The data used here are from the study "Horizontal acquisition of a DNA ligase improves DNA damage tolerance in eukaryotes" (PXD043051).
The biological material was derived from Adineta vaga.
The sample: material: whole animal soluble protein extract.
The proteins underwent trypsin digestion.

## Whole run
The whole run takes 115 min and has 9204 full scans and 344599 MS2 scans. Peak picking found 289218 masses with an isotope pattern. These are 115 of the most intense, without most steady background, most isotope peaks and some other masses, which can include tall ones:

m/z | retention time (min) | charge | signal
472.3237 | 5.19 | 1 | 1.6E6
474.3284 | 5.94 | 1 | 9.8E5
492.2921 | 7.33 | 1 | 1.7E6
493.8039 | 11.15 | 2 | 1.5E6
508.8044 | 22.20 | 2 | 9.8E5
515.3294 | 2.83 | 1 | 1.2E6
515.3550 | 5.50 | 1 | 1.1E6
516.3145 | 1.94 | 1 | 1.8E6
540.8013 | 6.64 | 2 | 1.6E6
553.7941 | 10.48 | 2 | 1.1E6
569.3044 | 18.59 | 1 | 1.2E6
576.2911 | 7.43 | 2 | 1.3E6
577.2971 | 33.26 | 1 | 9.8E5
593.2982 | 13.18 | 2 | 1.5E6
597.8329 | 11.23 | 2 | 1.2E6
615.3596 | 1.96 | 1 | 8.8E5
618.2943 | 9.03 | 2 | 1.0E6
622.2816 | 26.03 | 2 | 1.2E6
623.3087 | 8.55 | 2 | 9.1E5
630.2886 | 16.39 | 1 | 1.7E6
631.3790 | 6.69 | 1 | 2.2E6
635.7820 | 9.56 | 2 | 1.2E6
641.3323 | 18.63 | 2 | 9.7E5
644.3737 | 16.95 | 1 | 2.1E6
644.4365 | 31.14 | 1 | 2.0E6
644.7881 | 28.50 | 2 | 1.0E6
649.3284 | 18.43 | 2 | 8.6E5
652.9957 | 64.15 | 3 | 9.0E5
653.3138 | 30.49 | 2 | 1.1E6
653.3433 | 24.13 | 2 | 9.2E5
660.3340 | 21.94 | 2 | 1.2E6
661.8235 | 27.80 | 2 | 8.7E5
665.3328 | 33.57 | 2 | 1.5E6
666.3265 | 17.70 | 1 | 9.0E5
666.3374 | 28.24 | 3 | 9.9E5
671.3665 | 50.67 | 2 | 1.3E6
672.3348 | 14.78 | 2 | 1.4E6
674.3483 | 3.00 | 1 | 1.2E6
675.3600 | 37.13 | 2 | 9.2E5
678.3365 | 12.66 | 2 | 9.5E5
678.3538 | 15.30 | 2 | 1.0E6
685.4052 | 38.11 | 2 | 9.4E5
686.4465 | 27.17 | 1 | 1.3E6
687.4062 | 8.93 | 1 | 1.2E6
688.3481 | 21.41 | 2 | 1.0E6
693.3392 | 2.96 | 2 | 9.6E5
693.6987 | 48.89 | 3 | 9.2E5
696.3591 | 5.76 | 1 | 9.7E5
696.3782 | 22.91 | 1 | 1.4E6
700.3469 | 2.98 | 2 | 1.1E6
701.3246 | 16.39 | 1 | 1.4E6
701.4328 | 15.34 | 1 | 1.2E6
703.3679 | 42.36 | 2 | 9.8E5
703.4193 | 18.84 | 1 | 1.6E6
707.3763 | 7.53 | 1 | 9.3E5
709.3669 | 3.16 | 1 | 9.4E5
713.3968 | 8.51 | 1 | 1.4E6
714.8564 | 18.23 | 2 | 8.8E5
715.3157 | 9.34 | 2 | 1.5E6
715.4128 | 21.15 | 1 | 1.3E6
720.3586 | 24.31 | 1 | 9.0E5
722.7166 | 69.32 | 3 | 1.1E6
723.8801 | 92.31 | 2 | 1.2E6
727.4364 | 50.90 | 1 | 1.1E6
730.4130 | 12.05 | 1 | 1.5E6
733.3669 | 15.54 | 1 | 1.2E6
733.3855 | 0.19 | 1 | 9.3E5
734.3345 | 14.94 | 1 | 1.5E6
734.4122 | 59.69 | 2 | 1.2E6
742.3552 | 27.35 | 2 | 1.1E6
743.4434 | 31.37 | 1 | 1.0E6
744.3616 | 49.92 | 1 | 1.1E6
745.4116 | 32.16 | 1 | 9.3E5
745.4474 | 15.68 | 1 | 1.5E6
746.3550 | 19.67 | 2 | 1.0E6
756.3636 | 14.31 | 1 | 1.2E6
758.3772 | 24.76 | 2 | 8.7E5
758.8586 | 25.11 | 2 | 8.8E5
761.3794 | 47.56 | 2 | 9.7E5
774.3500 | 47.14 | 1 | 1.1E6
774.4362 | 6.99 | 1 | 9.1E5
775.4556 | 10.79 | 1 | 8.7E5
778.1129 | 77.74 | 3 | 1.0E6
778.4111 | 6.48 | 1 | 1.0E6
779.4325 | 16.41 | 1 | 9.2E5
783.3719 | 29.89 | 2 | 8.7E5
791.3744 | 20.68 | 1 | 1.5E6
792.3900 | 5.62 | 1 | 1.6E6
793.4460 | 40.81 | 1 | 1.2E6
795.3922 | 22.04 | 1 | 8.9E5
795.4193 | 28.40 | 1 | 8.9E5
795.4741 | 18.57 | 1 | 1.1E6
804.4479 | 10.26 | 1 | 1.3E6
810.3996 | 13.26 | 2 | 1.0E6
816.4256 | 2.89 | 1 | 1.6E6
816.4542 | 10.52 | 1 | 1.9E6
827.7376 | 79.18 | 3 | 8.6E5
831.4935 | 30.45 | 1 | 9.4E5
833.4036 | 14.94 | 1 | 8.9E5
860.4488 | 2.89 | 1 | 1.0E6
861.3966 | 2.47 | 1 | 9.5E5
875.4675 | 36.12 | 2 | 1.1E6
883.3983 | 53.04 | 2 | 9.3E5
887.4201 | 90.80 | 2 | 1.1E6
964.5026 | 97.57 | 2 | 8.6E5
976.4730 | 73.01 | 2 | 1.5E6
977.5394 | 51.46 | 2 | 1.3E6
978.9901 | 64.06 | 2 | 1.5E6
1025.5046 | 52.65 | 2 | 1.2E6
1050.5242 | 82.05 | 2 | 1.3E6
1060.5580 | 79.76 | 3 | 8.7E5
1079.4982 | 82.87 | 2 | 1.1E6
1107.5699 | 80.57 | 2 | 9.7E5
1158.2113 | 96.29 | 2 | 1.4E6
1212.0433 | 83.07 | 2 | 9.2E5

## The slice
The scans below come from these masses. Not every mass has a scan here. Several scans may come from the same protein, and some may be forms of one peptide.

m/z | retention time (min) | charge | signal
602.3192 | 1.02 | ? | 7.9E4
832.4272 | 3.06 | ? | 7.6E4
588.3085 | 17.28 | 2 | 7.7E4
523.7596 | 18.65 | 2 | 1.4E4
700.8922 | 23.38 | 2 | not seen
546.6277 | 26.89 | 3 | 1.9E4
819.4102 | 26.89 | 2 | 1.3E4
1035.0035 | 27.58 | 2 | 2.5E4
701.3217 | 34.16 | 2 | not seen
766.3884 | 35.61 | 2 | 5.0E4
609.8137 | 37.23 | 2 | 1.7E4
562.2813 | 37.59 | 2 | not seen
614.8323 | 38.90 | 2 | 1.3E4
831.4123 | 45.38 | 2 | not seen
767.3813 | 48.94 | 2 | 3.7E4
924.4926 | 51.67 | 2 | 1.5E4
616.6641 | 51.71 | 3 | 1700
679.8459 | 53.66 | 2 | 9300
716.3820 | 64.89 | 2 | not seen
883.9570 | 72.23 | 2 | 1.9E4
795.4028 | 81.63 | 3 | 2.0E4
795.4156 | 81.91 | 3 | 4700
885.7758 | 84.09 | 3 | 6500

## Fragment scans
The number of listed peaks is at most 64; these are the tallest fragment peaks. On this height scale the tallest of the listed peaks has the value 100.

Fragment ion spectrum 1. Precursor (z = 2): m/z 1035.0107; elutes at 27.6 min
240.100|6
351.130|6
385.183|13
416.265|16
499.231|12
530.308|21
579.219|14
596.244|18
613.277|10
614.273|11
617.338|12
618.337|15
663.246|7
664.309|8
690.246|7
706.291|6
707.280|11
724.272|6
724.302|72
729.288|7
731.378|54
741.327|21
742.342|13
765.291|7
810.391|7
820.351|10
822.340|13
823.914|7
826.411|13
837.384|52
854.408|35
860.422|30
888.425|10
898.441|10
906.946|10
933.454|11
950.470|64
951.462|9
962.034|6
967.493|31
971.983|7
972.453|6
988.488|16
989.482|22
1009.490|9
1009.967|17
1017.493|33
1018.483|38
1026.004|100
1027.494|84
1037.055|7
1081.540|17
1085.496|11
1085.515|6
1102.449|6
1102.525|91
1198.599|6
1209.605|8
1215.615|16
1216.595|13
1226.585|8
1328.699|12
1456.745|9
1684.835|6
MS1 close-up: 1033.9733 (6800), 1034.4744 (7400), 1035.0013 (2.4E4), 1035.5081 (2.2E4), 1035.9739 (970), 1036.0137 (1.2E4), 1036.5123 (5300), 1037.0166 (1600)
Leading candidate: no confident match

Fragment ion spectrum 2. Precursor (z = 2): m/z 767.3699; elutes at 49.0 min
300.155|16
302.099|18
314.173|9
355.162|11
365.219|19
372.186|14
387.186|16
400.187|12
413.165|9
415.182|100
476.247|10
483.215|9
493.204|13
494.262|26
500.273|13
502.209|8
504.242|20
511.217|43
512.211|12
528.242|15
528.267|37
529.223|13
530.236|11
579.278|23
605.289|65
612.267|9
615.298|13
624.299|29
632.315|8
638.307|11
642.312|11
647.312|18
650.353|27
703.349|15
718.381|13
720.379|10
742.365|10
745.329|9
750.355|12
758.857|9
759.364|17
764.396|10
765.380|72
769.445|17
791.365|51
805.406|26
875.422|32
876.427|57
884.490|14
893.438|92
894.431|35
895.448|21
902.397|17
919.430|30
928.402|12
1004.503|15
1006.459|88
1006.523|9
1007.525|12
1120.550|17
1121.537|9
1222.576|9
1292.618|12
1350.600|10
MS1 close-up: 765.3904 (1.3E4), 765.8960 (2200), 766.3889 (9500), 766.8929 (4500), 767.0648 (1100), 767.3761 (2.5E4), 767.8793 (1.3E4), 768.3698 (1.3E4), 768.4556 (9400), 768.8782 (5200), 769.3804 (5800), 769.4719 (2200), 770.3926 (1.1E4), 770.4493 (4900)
Leading candidate: LADDISQWTNQDK
Probability: 99%
Fragment matches: 504.242: y4, 605.289: y5, 791.365: y6, 919.430: y7, 1006.459: y8, 300.155: b3, 415.182: b4, 528.267: b5, 615.298: b6, 372.186: y3-H2O, 387.186: y6-H2O++, 902.397: y7-NH3, 500.273: a5, 758.857: precursor-NH3++, 302.099: ADD internal, 530.236: QWTN internal

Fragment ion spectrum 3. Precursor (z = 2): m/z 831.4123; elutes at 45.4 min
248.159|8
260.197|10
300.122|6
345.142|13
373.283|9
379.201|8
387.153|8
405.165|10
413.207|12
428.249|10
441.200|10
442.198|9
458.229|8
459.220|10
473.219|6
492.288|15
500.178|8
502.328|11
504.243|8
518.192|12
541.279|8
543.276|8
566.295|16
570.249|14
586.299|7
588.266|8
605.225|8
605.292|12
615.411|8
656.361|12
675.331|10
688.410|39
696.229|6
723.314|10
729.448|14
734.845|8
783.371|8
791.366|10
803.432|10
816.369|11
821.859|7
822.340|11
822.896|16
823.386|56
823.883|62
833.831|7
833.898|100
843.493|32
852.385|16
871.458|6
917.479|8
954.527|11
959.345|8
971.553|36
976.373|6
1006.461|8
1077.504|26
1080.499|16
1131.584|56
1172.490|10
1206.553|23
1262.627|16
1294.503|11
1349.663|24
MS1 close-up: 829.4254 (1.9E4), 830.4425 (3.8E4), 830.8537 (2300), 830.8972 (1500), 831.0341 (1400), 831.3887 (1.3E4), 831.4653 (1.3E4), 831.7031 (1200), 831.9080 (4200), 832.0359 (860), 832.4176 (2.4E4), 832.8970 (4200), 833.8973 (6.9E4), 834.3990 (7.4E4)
Relative to scan 2, this peptide measures about 128.08 Da heavier. The peaks in common include that scan's y4, y5, y6 and y8. Moved by the same mass: that scan's b3 to 428.249 (b4 here), b4 to 543.276 (b5 here), b5 to 656.361 (b6 here).
Leading candidate: KLADDISQWTNQDK
Probability: 90%
Fragment matches: 504.243: y4, 605.292: y5, 791.366: y6, 1006.461: y8, 428.249: b4, 543.276: b5, 656.361: b6, 871.458: b8, 588.266: y5-NH3, 822.896: precursor-NH3++
Apparently also in the isolation window: QTDIEC(+57.02)NDPVLMTK, 2+, precursor 832.39. Ions: 248.159: y2, 345.142: b3, 379.201: y3, 458.229: b4, 492.288: y4, 688.410: y6, 803.432: y7, 917.479: y8, 976.373: b8, 1077.504: y9, 1172.490: b10, 1206.553: y10

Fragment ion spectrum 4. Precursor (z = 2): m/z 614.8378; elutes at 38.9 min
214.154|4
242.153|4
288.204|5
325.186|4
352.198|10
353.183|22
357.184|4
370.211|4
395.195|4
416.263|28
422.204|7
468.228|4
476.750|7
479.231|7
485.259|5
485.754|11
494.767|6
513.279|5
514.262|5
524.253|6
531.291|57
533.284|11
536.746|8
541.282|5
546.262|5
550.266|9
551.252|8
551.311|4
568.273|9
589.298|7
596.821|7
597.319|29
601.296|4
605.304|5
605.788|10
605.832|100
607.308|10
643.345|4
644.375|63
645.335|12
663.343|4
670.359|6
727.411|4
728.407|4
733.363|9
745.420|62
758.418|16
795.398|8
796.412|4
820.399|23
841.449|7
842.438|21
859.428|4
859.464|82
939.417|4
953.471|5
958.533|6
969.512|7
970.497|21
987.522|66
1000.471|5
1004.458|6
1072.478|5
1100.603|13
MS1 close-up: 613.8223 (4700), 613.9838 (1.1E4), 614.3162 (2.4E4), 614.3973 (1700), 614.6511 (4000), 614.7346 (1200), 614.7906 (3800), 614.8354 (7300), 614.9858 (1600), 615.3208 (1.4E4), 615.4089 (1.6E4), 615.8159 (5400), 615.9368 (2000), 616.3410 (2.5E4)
Leading candidate: QLQNTLDQLR
Probability: 99%
Fragment matches: 288.204: y2, 416.263: y3, 531.291: y4, 644.375: y5, 745.420: y6, 859.464: y7, 987.522: y8, 1100.603: y9, 242.153: b2, 370.211: b3, 513.279: y4-H2O, 514.262: y4-NH3, 727.411: y6-H2O, 728.407: y6-NH3, 841.449: y7-H2O, 842.438: y7-NH3, 969.512: y8-H2O, 970.497: y8-NH3, 485.259: y8-H2O++, 485.754: y8-NH3++, 352.198: b3-H2O, 353.183: b3-NH3, 568.273: b5-NH3, 795.398: b7-H2O, 214.154: a2, 605.832: precursor-H2O++

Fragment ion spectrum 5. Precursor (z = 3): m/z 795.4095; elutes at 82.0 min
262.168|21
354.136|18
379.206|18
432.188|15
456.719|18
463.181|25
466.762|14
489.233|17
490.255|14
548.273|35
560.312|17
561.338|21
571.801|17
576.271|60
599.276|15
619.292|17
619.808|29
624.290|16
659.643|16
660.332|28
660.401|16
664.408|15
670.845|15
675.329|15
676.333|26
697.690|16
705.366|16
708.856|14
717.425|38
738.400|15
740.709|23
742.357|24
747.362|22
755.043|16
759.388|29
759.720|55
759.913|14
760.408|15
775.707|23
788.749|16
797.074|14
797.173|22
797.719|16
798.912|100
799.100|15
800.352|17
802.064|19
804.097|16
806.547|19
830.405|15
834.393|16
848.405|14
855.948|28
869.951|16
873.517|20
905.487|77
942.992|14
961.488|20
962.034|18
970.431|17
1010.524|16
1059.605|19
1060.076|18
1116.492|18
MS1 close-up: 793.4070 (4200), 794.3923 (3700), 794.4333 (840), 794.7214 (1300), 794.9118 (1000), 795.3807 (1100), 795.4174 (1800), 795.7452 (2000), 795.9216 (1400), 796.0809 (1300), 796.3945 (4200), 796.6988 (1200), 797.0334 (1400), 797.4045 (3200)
Leading candidate: SPYDLVLPTHDSWGVGVSVVTR
Probability: 90%
Fragment matches: 561.338: y5, 660.401: y6, 717.425: y7, 873.517: y9, 1059.605: y10, 798.912: y15++, 463.181: b4, 576.271: b5, 675.329: b6, 619.808: b11++, 834.393: b15++, 1010.524: y19-NH3++, 747.362: b13-H2O++, 548.273: a5, 489.233: PYDL internal

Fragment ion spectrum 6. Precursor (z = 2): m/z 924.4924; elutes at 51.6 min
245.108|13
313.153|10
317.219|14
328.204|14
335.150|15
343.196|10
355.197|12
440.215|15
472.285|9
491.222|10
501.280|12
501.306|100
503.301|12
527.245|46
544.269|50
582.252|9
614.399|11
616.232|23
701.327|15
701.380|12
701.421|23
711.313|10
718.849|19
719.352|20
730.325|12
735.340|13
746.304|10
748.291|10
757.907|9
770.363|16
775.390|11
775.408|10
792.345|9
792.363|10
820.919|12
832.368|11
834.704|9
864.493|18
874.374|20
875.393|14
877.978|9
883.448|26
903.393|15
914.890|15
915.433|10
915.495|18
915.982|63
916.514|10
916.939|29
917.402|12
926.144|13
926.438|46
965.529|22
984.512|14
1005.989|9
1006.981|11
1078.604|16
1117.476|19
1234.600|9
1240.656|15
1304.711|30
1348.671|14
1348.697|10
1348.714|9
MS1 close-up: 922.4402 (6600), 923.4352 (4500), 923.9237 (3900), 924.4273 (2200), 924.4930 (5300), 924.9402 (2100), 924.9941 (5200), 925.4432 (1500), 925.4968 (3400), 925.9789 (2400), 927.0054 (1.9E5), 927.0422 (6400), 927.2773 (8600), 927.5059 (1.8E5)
Leading candidate: KVDNSPEITYSLPSGLK
Probability: 99%
Fragment matches: 317.219: y3, 501.306: y5, 614.399: y6, 701.421: y7, 864.493: y8, 965.529: y9, 1078.604: y10, 1304.711: y12, 343.196: b3, 544.269: b5, 770.363: b7, 883.448: b8, 984.512: b9, 1234.600: b11, 440.215: b4-NH3, 527.245: b5-NH3, 915.495: precursor-H2O++, 915.982: precursor-NH3++, 355.197: LPSG internal

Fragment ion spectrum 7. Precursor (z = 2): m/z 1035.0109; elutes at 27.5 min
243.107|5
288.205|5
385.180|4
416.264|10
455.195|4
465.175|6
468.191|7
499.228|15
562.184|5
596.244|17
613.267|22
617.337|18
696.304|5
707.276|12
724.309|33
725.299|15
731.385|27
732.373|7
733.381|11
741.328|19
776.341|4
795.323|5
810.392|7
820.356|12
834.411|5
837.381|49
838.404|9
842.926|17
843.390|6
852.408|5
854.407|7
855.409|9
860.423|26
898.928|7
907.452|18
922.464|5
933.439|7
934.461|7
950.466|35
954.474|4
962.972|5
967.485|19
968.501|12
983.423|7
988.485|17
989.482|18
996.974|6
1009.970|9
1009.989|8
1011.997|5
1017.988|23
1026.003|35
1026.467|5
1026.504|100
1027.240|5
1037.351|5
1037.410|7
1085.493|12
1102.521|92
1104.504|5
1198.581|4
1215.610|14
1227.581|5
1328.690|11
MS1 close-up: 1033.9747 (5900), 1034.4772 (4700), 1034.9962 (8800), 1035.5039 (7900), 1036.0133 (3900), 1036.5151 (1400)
Leading candidate: unknown

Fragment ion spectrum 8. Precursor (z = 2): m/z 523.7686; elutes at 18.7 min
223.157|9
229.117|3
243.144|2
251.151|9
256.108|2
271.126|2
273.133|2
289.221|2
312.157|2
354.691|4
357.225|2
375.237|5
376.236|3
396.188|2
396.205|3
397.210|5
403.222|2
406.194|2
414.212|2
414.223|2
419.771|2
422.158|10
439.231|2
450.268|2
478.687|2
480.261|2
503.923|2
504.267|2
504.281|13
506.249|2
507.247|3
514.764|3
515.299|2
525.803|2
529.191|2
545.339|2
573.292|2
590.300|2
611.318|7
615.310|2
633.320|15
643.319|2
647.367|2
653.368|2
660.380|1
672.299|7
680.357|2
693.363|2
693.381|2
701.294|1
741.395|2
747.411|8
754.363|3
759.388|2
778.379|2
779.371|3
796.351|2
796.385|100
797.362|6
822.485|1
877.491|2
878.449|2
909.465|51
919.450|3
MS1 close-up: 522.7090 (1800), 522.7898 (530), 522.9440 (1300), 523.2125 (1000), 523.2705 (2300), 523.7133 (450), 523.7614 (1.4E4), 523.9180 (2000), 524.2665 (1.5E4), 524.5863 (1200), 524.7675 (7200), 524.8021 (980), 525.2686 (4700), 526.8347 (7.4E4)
Leading candidate: HLYEEISR
Probability: 99%
Fragment matches: 375.237: y3, 504.281: y4, 633.320: y5, 796.385: y6, 909.465: y7, 251.151: b2, 414.212: b3, 672.299: b5, 357.225: y3-H2O, 615.310: y5-H2O, 778.379: y6-H2O, 779.371: y6-NH3, 396.205: b3-H2O, 223.157: a2, 514.764: precursor-H2O++, 422.158: YEE internal

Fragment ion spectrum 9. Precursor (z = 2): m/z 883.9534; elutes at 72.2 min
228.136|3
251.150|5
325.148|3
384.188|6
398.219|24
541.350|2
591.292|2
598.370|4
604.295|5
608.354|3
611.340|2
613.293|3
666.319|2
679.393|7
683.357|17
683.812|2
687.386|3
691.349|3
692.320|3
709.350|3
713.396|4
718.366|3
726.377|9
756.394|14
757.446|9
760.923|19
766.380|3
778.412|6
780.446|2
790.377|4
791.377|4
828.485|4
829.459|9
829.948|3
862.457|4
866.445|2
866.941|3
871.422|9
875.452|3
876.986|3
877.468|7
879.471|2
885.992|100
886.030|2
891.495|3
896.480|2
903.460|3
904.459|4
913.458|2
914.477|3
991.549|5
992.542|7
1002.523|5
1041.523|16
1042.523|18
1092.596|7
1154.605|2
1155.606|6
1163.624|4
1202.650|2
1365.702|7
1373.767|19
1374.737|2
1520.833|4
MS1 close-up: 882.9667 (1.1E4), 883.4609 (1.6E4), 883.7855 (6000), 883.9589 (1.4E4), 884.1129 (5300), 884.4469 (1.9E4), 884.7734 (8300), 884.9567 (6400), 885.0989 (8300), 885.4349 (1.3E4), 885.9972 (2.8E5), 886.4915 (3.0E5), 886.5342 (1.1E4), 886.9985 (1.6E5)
Leading candidate: NLSSPNIGIDPTTFYK
Probability: 90%
Fragment matches: 756.394: y6, 871.422: y7, 1041.523: y9, 1154.605: y10, 1365.702: y12, 683.357: y12++, 228.136: b2, 613.293: b6, 726.377: b7, 896.480: b9, 718.366: y13-NH3++, 384.188: b4-H2O, 709.350: b7-NH3, 766.380: b8-NH3, 1042.523: y9 13C

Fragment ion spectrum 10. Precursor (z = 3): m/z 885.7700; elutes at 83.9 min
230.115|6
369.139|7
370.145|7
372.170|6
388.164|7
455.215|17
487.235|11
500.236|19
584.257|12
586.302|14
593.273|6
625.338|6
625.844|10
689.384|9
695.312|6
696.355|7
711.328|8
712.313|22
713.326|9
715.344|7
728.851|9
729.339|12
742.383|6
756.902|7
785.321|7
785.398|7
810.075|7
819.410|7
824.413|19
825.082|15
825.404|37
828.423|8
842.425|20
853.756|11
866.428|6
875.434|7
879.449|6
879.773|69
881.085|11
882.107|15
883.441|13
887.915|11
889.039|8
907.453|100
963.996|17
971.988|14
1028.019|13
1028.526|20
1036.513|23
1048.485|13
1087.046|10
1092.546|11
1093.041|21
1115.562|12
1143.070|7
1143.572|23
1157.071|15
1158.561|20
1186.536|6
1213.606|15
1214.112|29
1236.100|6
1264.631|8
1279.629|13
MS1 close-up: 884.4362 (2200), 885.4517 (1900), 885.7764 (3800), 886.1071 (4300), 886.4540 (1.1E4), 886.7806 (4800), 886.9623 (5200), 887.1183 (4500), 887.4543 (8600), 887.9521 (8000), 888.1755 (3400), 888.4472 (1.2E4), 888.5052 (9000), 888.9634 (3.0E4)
Leading candidate: QTLEEQIPFLSAIHEQEMNELR
Probability: 90%
Fragment matches: 1048.485: y8, 593.273: y9++, 728.851: y12++, 785.398: y13++, 907.453: y15++, 963.996: y16++, 1028.019: y17++, 1092.546: y18++, 1157.071: y19++, 1213.606: y20++, 230.115: b2, 729.339: b6, 842.425: b7, 455.215: b4-NH3, 584.257: b5-NH3, 711.328: b6-H2O, 712.313: b6-NH3, 824.413: b7-H2O, 825.404: b7-NH3, 879.773: precursor-H2O+++, 500.236: LEEQ internal, 1028.526: y17++ 13C, 1093.041: y18++ 13C, 1214.112: y20++ 13C

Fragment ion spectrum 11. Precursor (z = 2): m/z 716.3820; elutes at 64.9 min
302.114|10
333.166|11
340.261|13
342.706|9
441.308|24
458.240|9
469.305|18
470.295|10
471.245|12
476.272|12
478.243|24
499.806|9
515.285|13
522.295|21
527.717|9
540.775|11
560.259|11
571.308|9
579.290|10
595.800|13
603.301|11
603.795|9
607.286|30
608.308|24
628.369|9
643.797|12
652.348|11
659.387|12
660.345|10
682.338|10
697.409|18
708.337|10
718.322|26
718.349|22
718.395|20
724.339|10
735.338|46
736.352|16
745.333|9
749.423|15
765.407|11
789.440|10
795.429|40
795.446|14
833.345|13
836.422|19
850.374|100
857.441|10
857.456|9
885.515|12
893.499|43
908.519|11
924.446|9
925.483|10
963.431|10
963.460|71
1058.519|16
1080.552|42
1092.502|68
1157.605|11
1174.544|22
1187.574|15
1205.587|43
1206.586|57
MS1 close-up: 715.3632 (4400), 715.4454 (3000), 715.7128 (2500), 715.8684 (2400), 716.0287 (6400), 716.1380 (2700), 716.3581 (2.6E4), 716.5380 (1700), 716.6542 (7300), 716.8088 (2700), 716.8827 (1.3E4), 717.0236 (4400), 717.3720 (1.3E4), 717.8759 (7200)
Leading candidate: LLIELDQETMAR
Probability: 99%
Fragment matches: 478.243: y4, 607.286: y5, 735.338: y6, 850.374: y7, 963.460: y8, 1092.502: y9, 1205.587: y10, 603.301: y10++, 340.261: b3, 469.305: b4, 697.409: b6, 718.322: y6-NH3, 833.345: y7-NH3, 1187.574: y10-H2O, 441.308: a4, 471.245: IELD internal, 1206.586: y10 13C

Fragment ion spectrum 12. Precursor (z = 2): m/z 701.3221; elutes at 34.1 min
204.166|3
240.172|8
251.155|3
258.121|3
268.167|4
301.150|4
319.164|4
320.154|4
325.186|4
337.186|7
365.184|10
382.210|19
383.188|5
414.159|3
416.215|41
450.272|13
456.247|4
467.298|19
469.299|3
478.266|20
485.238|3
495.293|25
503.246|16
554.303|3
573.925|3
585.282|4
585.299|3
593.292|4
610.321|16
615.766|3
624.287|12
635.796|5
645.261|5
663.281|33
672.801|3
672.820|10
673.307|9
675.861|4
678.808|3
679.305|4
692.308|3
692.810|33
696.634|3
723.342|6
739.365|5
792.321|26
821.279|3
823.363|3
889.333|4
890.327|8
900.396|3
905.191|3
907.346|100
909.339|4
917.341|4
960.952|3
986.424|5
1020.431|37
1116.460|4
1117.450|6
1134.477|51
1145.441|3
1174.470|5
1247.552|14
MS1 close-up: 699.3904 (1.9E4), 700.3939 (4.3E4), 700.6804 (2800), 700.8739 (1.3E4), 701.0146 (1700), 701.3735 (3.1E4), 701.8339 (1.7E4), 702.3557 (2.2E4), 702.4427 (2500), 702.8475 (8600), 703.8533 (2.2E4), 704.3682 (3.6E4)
Leading candidate: GPINIDEC(+57.02)SPDGK
Probability: 99%
Fragment matches: 319.164: y3, 416.215: y4, 503.246: y5, 663.281: y6, 792.321: y7, 907.346: y8, 1020.431: y9, 1134.477: y10, 1247.552: y11, 624.287: y11++, 672.801: y12++, 268.167: b3, 382.210: b4, 495.293: b5, 610.321: b6, 739.365: b7, 986.424: b9, 301.150: y3-H2O, 485.238: y5-H2O, 645.261: y6-H2O, 889.333: y8-H2O, 890.327: y8-NH3, 1116.460: y10-H2O, 1117.450: y10-NH3, 615.766: y11-NH3++, 365.184: b4-NH3, 478.266: b5-NH3, 593.292: b6-NH3, 240.172: a3, 467.298: a5, 692.308: precursor-H2O++, 692.810: precursor-NH3++, 325.186: PIN internal, 456.247: INID internal

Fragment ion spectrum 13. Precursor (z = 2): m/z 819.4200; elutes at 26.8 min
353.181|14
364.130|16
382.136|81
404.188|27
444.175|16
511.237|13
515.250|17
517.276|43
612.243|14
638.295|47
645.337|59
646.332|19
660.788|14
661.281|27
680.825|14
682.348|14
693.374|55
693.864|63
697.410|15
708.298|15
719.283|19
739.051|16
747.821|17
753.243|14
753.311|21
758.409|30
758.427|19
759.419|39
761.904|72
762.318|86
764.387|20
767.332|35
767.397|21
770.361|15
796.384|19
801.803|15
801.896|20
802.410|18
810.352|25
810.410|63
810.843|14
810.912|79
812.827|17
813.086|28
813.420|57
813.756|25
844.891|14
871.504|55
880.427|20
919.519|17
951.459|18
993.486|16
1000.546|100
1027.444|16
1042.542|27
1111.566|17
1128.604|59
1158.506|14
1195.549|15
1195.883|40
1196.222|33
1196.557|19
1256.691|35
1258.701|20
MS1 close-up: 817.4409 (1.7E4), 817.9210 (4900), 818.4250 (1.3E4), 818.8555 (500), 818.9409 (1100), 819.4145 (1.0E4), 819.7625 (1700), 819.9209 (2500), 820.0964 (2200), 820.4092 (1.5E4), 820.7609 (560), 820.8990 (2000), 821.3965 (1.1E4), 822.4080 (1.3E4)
Leading candidate: DHEKQELIQLNDR
Probability: 99%
Fragment matches: 404.188: y3, 517.276: y4, 645.337: y5, 758.409: y6, 871.504: y7, 1000.546: y8, 1128.604: y9, 1256.691: y10, 693.374: y11++, 761.904: y12++, 382.136: b3, 638.295: b5, 767.332: b6, 880.427: b7, 993.486: b8, 1111.566: y9-NH3, 364.130: b3-H2O, 810.410: precursor-H2O++, 810.912: precursor-NH3++, 515.250: EKQE internal

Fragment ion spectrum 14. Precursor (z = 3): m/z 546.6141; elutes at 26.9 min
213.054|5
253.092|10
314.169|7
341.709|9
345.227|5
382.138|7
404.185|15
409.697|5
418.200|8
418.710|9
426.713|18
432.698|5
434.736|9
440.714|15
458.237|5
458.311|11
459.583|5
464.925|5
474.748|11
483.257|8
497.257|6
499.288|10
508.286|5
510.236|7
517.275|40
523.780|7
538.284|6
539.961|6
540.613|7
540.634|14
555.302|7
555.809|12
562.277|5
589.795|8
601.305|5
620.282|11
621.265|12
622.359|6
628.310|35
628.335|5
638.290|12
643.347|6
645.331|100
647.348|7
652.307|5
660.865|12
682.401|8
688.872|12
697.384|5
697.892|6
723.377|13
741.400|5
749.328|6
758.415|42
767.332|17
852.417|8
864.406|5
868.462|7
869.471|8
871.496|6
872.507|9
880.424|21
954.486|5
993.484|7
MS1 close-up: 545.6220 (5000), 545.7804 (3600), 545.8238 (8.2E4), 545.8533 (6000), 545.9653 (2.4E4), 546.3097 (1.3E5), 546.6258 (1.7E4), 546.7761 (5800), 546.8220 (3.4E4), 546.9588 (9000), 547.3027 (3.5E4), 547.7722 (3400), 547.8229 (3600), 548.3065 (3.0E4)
Same neutral mass as scan 13, at another charge and at about the same time. Recurring here: that scan's b6, b7, b8, y3, y4, y5, y6 and y7.
Leading candidate: DHEKQELIQLNDR
Probability: 99%
Fragment matches: 404.185: y3, 517.275: y4, 645.331: y5, 758.415: y6, 871.496: y7, 253.092: b2, 382.138: b3, 510.236: b4, 638.290: b5, 767.332: b6, 880.424: b7, 440.714: b7++, 993.484: b8, 497.257: b8++, 628.310: y5-NH3, 314.169: y5-H2O++, 741.400: y6-NH3, 555.809: y9-H2O++, 620.282: b5-H2O, 621.265: b5-NH3, 749.328: b6-H2O, 852.417: a7, 540.613: precursor-H2O+++, 499.288: KQEL internal

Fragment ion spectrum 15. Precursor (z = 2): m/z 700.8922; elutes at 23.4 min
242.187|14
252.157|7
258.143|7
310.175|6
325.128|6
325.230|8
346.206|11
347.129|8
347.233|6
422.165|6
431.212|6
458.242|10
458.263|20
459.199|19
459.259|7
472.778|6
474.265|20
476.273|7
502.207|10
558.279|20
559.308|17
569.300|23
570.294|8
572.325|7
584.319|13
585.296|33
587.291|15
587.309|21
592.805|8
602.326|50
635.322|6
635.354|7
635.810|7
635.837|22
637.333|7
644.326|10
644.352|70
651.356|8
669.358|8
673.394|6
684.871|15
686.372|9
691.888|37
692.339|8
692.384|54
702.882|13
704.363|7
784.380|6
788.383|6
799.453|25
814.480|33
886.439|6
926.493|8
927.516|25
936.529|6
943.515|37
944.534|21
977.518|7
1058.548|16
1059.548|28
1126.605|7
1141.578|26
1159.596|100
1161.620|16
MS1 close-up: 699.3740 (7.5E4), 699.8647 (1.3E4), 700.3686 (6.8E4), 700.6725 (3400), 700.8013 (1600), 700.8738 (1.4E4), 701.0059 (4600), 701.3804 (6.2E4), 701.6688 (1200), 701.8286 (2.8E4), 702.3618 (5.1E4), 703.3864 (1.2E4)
Leading candidate: IKTDEIVQQAQK
Probability: 99%
Fragment matches: 346.206: y3, 474.265: y4, 602.326: y5, 814.480: y7, 943.515: y8, 1058.548: y9, 1159.596: y10, 644.352: y11++, 242.187: b2, 458.263: b4, 587.309: b5, 799.453: b7, 927.516: b8, 1126.605: b10, 258.143: y2-NH3, 585.296: y5-NH3, 926.493: y8-NH3, 1141.578: y10-H2O, 635.354: y11-H2O++, 635.837: y11-NH3++, 325.230: b3-H2O, 569.300: b5-H2O, 559.308: a5, 691.888: precursor-H2O++, 692.384: precursor-NH3++

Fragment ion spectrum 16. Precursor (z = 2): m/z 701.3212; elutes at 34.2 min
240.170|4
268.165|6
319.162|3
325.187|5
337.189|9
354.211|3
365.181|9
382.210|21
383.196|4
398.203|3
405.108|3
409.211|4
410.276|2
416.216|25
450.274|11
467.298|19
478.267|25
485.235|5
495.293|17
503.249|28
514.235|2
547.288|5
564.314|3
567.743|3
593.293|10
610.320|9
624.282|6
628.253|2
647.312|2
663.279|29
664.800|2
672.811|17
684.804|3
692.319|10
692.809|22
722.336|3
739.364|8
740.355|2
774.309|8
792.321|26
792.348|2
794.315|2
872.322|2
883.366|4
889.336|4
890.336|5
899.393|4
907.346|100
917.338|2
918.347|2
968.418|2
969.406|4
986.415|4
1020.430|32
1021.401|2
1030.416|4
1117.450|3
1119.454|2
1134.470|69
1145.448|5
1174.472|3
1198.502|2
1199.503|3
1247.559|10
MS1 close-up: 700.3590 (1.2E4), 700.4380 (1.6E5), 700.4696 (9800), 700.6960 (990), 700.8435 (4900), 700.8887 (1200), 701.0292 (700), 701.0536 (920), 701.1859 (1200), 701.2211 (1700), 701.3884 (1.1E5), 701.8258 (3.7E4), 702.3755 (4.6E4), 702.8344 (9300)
The same precursor as scan 12 and at about the same time. Recurring here: scan 12's y6, y7, y8, y9, y10, y11, y11++ and y12++.
Leading candidate: GPINIDEC(+57.02)SPDGK
Probability: 99%
Fragment matches: 319.162: y3, 416.216: y4, 503.249: y5, 663.279: y6, 792.321: y7, 907.346: y8, 1020.430: y9, 1134.470: y10, 567.743: y10++, 1247.559: y11, 624.282: y11++, 672.811: y12++, 268.165: b3, 382.210: b4, 495.293: b5, 610.320: b6, 739.364: b7, 899.393: b8, 986.415: b9, 1198.502: b11, 398.203: y4-H2O, 485.235: y5-H2O, 774.309: y7-H2O, 889.336: y8-H2O, 1117.450: y10-NH3, 365.181: b4-NH3, 478.267: b5-NH3, 593.293: b6-NH3, 722.336: b7-NH3, 968.418: b9-H2O, 969.406: b9-NH3, 240.170: a3, 354.211: a4, 467.298: a5, 692.319: precursor-H2O++, 692.809: precursor-NH3++, 325.187: PIN internal, 405.108: DEC(+57.02) internal, 1199.503: b11 13C

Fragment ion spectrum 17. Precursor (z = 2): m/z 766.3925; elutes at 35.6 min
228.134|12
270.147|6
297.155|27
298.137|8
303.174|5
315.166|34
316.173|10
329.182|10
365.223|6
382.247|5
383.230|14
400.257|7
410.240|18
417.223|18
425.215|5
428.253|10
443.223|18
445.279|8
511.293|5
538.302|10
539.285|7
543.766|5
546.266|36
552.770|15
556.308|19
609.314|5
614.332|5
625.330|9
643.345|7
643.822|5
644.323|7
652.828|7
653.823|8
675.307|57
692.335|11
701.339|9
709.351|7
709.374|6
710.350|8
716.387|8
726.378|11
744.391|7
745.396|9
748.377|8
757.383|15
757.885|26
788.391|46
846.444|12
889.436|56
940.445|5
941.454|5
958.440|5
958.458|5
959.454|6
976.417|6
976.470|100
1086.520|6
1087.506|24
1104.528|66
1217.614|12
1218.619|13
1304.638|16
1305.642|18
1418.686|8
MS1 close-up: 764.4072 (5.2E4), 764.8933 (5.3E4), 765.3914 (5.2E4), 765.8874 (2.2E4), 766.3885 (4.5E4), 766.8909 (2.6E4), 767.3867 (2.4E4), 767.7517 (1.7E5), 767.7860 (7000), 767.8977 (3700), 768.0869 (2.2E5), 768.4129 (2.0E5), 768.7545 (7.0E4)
Leading candidate: INSLQSTLEENQR
Probability: 99%
Fragment matches: 303.174: y2, 417.223: y3, 546.266: y4, 675.307: y5, 788.391: y6, 889.436: y7, 976.470: y8, 1104.528: y9, 552.770: y9++, 1217.614: y10, 609.314: y10++, 1304.638: y11, 652.828: y11++, 1418.686: y12, 228.134: b2, 315.166: b3, 428.253: b4, 556.308: b5, 643.345: b6, 744.391: b7, 958.458: y8-H2O, 959.454: y8-NH3, 1086.520: y9-H2O, 1087.506: y9-NH3, 543.766: y9-H2O++, 643.822: y11-H2O++, 644.323: y11-NH3++, 701.339: y12-NH3++, 297.155: b3-H2O, 298.137: b3-NH3, 410.240: b4-H2O, 538.302: b5-H2O, 539.285: b5-NH3, 625.330: b6-H2O, 726.378: b7-H2O, 400.257: a4, 757.383: precursor-H2O++, 757.885: precursor-NH3++, 329.182: SLQ internal, 443.223: NSLQ internal, 1218.619: y10 13C, 1305.642: y11 13C

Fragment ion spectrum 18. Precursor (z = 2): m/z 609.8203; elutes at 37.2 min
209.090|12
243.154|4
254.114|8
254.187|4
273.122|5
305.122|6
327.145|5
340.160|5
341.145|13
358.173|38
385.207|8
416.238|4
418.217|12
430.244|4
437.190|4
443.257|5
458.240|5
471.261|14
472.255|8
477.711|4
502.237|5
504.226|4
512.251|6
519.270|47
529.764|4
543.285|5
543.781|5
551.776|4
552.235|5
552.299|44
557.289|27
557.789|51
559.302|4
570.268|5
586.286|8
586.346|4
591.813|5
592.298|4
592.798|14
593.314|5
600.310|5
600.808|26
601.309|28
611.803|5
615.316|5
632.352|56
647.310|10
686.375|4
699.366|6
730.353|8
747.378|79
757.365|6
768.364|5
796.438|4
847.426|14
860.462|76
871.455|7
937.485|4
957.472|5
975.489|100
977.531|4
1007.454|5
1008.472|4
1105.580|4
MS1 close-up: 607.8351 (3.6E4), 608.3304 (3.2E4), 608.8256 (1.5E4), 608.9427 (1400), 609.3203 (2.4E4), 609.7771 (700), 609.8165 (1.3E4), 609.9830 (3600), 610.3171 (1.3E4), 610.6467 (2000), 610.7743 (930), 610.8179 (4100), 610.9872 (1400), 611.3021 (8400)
Leading candidate: NKDIDLTGWR with an M+1 precursor
Probability: 99%
Fragment matches: 418.217: y3, 519.270: y4, 632.352: y5, 747.378: y6, 860.462: y7, 975.489: y8, 552.299: y9++, 358.173: b3, 471.261: b4, 586.286: b5, 699.366: b6, 502.237: y4-NH3, 730.353: y6-NH3, 957.472: y8-H2O, 543.285: y9-H2O++, 543.781: y9-NH3++, 340.160: b3-H2O, 341.145: b3-NH3, 600.310: precursor-H2O++, 600.808: precursor-NH3++, 458.240: LTGW internal, 601.309: precursor-NH3++ 13C

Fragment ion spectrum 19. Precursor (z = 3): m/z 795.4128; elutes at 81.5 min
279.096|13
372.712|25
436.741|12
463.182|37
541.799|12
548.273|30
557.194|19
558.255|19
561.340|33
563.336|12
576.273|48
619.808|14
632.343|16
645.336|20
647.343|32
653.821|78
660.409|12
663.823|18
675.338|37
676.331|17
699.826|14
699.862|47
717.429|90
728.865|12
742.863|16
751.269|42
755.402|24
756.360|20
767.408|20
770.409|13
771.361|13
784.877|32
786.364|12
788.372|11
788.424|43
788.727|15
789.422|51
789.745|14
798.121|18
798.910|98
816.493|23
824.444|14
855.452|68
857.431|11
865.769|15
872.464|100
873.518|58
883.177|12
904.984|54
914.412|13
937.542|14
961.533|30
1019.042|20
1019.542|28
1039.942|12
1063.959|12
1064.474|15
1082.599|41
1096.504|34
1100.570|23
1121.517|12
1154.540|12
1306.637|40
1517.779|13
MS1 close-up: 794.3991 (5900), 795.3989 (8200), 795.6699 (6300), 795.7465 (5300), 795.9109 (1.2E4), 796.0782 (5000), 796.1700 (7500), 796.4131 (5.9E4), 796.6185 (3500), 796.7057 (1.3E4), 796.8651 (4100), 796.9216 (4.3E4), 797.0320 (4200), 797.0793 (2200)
Same precursor as scan 5. Shared peaks include that scan's b5, b6, b11++, y5, y6, y7, y9 and y15++.
Leading candidate: SPYDLVLPTHDSWGVGVSVVTR
Probability: 99%
Fragment matches: 561.340: y5, 660.409: y6, 717.429: y7, 816.493: y8, 873.518: y9, 699.862: y13++, 798.910: y15++, 855.452: y16++, 904.984: y17++, 961.533: y18++, 1019.042: y19++, 1100.570: y20++, 463.182: b4, 576.273: b5, 675.338: b6, 788.424: b7, 619.808: b11++, 756.360: b13++, 784.877: b14++, 558.255: b5-H2O, 770.409: b7-H2O, 548.273: a5, 647.343: a6, 789.422: precursor-H2O+++, 789.745: precursor-NH3+++, 279.096: YD internal, 1019.542: y19++ 13C

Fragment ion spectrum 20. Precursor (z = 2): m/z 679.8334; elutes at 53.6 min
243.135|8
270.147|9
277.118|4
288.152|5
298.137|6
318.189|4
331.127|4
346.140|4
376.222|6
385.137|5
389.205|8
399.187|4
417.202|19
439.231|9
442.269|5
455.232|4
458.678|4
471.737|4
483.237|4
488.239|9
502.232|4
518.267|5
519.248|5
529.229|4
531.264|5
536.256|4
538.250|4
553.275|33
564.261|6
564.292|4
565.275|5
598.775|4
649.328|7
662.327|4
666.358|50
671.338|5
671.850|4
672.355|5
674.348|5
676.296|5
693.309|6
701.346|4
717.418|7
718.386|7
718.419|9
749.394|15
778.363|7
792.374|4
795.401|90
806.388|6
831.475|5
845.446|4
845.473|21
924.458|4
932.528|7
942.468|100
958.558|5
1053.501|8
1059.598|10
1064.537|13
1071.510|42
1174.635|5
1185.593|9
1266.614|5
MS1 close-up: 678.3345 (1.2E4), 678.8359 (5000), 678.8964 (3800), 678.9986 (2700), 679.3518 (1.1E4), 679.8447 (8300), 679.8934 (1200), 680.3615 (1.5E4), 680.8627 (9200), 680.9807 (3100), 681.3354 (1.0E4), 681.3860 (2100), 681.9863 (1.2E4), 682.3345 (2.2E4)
Leading candidate: SSLEFEINTYR
Probability: 99%
Fragment matches: 439.231: y3, 553.275: y4, 666.358: y5, 795.401: y6, 942.468: y7, 471.737: y7++, 1071.510: y8, 536.256: y8++, 288.152: b3, 417.202: b4, 564.261: b5, 693.309: b6, 806.388: b7, 649.328: y5-NH3, 778.363: y6-NH3, 389.205: y6-H2O++, 924.458: y7-H2O, 1053.501: y8-H2O, 270.147: b3-H2O, 399.187: b4-H2O, 243.135: LE internal, 277.118: EF internal, 519.248: LEFE internal

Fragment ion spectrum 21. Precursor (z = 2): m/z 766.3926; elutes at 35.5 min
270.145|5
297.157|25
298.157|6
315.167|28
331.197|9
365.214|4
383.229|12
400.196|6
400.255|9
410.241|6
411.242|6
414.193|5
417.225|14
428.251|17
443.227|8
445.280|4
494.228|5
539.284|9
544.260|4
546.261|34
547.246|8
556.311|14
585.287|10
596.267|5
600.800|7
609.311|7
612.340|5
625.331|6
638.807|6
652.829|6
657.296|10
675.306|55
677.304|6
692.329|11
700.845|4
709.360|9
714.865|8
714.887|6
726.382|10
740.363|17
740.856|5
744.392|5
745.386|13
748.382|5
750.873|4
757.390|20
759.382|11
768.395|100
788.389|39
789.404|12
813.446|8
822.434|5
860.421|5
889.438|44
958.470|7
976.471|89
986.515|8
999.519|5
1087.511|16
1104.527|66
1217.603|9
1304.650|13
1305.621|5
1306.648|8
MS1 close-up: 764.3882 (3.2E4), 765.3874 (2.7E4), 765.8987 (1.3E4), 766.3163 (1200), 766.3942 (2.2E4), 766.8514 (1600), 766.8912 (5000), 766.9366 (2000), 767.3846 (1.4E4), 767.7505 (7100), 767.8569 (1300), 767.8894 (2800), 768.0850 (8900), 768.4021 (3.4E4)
The same precursor as scan 17 and at about the same time. Shared peaks include scan 17's y6, y7, y8, y9, y10, y10++, y11 and y11++.
Leading candidate: INSLQSTLEENQR
Probability: 99%
Fragment matches: 417.225: y3, 546.261: y4, 675.306: y5, 788.389: y6, 889.438: y7, 976.471: y8, 1104.527: y9, 1217.603: y10, 609.311: y10++, 1304.650: y11, 652.829: y11++, 315.167: b3, 428.251: b4, 556.311: b5, 744.392: b7, 986.515: b9, 400.196: y3-NH3, 657.296: y5-H2O, 958.470: y8-H2O, 1087.511: y9-NH3, 544.260: y9-NH3++, 600.800: y10-NH3++, 700.845: y12-H2O++, 297.157: b3-H2O, 410.241: b4-H2O, 539.284: b5-NH3, 625.331: b6-H2O, 726.382: b7-H2O, 400.255: a4, 757.390: precursor-H2O++, 443.227: NSLQ internal

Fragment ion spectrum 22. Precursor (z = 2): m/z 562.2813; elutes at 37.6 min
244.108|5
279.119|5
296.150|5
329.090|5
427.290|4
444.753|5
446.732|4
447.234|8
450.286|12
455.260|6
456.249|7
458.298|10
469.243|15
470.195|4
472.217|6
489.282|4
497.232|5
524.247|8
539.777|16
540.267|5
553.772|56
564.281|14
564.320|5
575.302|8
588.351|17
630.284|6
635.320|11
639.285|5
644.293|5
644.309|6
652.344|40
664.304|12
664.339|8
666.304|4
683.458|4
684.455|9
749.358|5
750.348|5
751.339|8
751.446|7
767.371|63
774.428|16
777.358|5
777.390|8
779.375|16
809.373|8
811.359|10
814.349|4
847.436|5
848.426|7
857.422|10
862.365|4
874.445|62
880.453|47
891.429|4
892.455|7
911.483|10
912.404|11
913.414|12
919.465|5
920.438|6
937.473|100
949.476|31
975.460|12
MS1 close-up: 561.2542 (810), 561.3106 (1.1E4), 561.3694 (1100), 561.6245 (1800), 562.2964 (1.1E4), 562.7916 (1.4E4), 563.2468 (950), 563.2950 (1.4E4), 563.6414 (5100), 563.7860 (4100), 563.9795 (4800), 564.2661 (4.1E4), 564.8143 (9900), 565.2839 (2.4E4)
Leading candidate: WGLDSDRFK
Probability: 99%
Fragment matches: 450.286: y3, 652.344: y5, 767.371: y6, 880.453: y7, 937.473: y8, 469.243: y8++, 244.108: b2, 472.217: b4, 635.320: y5-NH3, 749.358: y6-H2O, 750.348: y6-NH3, 919.465: y8-H2O, 920.438: y8-NH3, 553.772: precursor-NH3++

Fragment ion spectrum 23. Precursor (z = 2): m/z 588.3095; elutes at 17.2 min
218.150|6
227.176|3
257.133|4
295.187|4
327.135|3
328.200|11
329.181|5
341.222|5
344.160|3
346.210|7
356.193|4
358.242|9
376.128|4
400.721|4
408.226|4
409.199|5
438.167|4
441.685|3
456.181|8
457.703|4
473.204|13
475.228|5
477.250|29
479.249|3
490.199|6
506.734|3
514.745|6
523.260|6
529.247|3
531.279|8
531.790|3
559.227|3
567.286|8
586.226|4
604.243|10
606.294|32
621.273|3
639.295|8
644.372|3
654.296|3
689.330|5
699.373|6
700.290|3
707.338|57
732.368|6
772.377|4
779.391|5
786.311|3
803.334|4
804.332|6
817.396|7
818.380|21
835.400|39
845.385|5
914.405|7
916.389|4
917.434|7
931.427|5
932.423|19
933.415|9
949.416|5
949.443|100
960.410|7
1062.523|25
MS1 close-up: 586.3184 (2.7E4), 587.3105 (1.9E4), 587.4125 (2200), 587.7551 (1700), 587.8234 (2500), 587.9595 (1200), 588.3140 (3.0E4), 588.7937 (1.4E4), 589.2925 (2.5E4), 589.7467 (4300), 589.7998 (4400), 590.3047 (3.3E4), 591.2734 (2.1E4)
Leading candidate: IINQTEMQAK
Probability: 99%
Fragment matches: 218.150: y2, 346.210: y3, 477.250: y4, 606.294: y5, 707.338: y6, 835.400: y7, 949.443: y8, 475.228: y8++, 1062.523: y9, 227.176: b2, 341.222: b3, 699.373: b6, 328.200: y3-H2O, 329.181: y3-NH3, 689.330: y6-H2O, 817.396: y7-H2O, 818.380: y7-NH3, 409.199: y7-H2O++, 931.427: y8-H2O, 932.423: y8-NH3, 344.160: NQT internal, 356.193: INQ internal, 473.204: NQTE internal, 490.199: QTEM internal

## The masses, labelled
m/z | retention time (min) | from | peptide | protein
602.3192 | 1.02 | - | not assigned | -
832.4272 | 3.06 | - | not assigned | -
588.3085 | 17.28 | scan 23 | IINQTEMQAK | Uncharacterized protein (A0A814URS0)
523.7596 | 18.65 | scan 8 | HLYEEISR | Uncharacterized protein (A0A814URS0)
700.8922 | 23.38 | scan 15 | IKTDEIVQQAQK | a variant or close relative of Uncharacterized protein (A0A814URS0)
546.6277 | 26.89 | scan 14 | DHEKQELIQLNDR | Uncharacterized protein (A0A814URS0)
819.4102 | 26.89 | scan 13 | DHEKQELIQLNDR | Uncharacterized protein (A0A814URS0)
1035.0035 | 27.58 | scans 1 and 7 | not assigned | -
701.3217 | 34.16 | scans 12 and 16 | GPINIDEC(+57.02)SPDGK | Uncharacterized protein (A0A814URS0)
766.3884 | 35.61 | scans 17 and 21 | INSLQSTLEENQR | Uncharacterized protein (A0A814URS0)
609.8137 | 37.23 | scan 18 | NKDIDLTGWR with an M+1 precursor | Uncharacterized protein (A0A814URS0)
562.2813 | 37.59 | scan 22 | WGLDSDRFK | Uncharacterized protein (A0A814URS0)
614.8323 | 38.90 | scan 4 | QLQNTLDQLR | Uncharacterized protein (A0A814URS0)
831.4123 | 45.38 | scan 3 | KLADDISQWTNQDK | Uncharacterized protein (A0A814URS0)
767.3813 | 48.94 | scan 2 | LADDISQWTNQDK | Uncharacterized protein (A0A814URS0)
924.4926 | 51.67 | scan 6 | KVDNSPEITYSLPSGLK | a variant or close relative of Uncharacterized protein (A0A814URS0)
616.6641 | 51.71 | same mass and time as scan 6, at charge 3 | KVDNSPEITYSLPSGLK | a variant or close relative of Uncharacterized protein (A0A814URS0)
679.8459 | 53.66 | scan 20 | SSLEFEINTYR | Uncharacterized protein (A0A814URS0)
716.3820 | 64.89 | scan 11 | LLIELDQETMAR | Uncharacterized protein (A0A814URS0)
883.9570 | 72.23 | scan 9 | NLSSPNIGIDPTTFYK | Uncharacterized protein (A0A814URS0)
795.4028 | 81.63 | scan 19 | SPYDLVLPTHDSWGVGVSVVTR | Uncharacterized protein (A0A814URS0)
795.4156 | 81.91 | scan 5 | SPYDLVLPTHDSWGVGVSVVTR | Uncharacterized protein (A0A814URS0)
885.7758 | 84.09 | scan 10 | QTLEEQIPFLSAIHEQEMNELR | Uncharacterized protein (A0A814URS0)

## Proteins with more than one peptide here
- Scans 2, 3, 4, 5, 6, 8, 9, 10, 11, 12, 13, 14, 15, 16, 17, 18, 19, 20, 21, 22 and 23: 17 peptides of Uncharacterized protein (IZO911_LOCUS24521, A0A814URS0, Adineta steineri) or of its close relatives.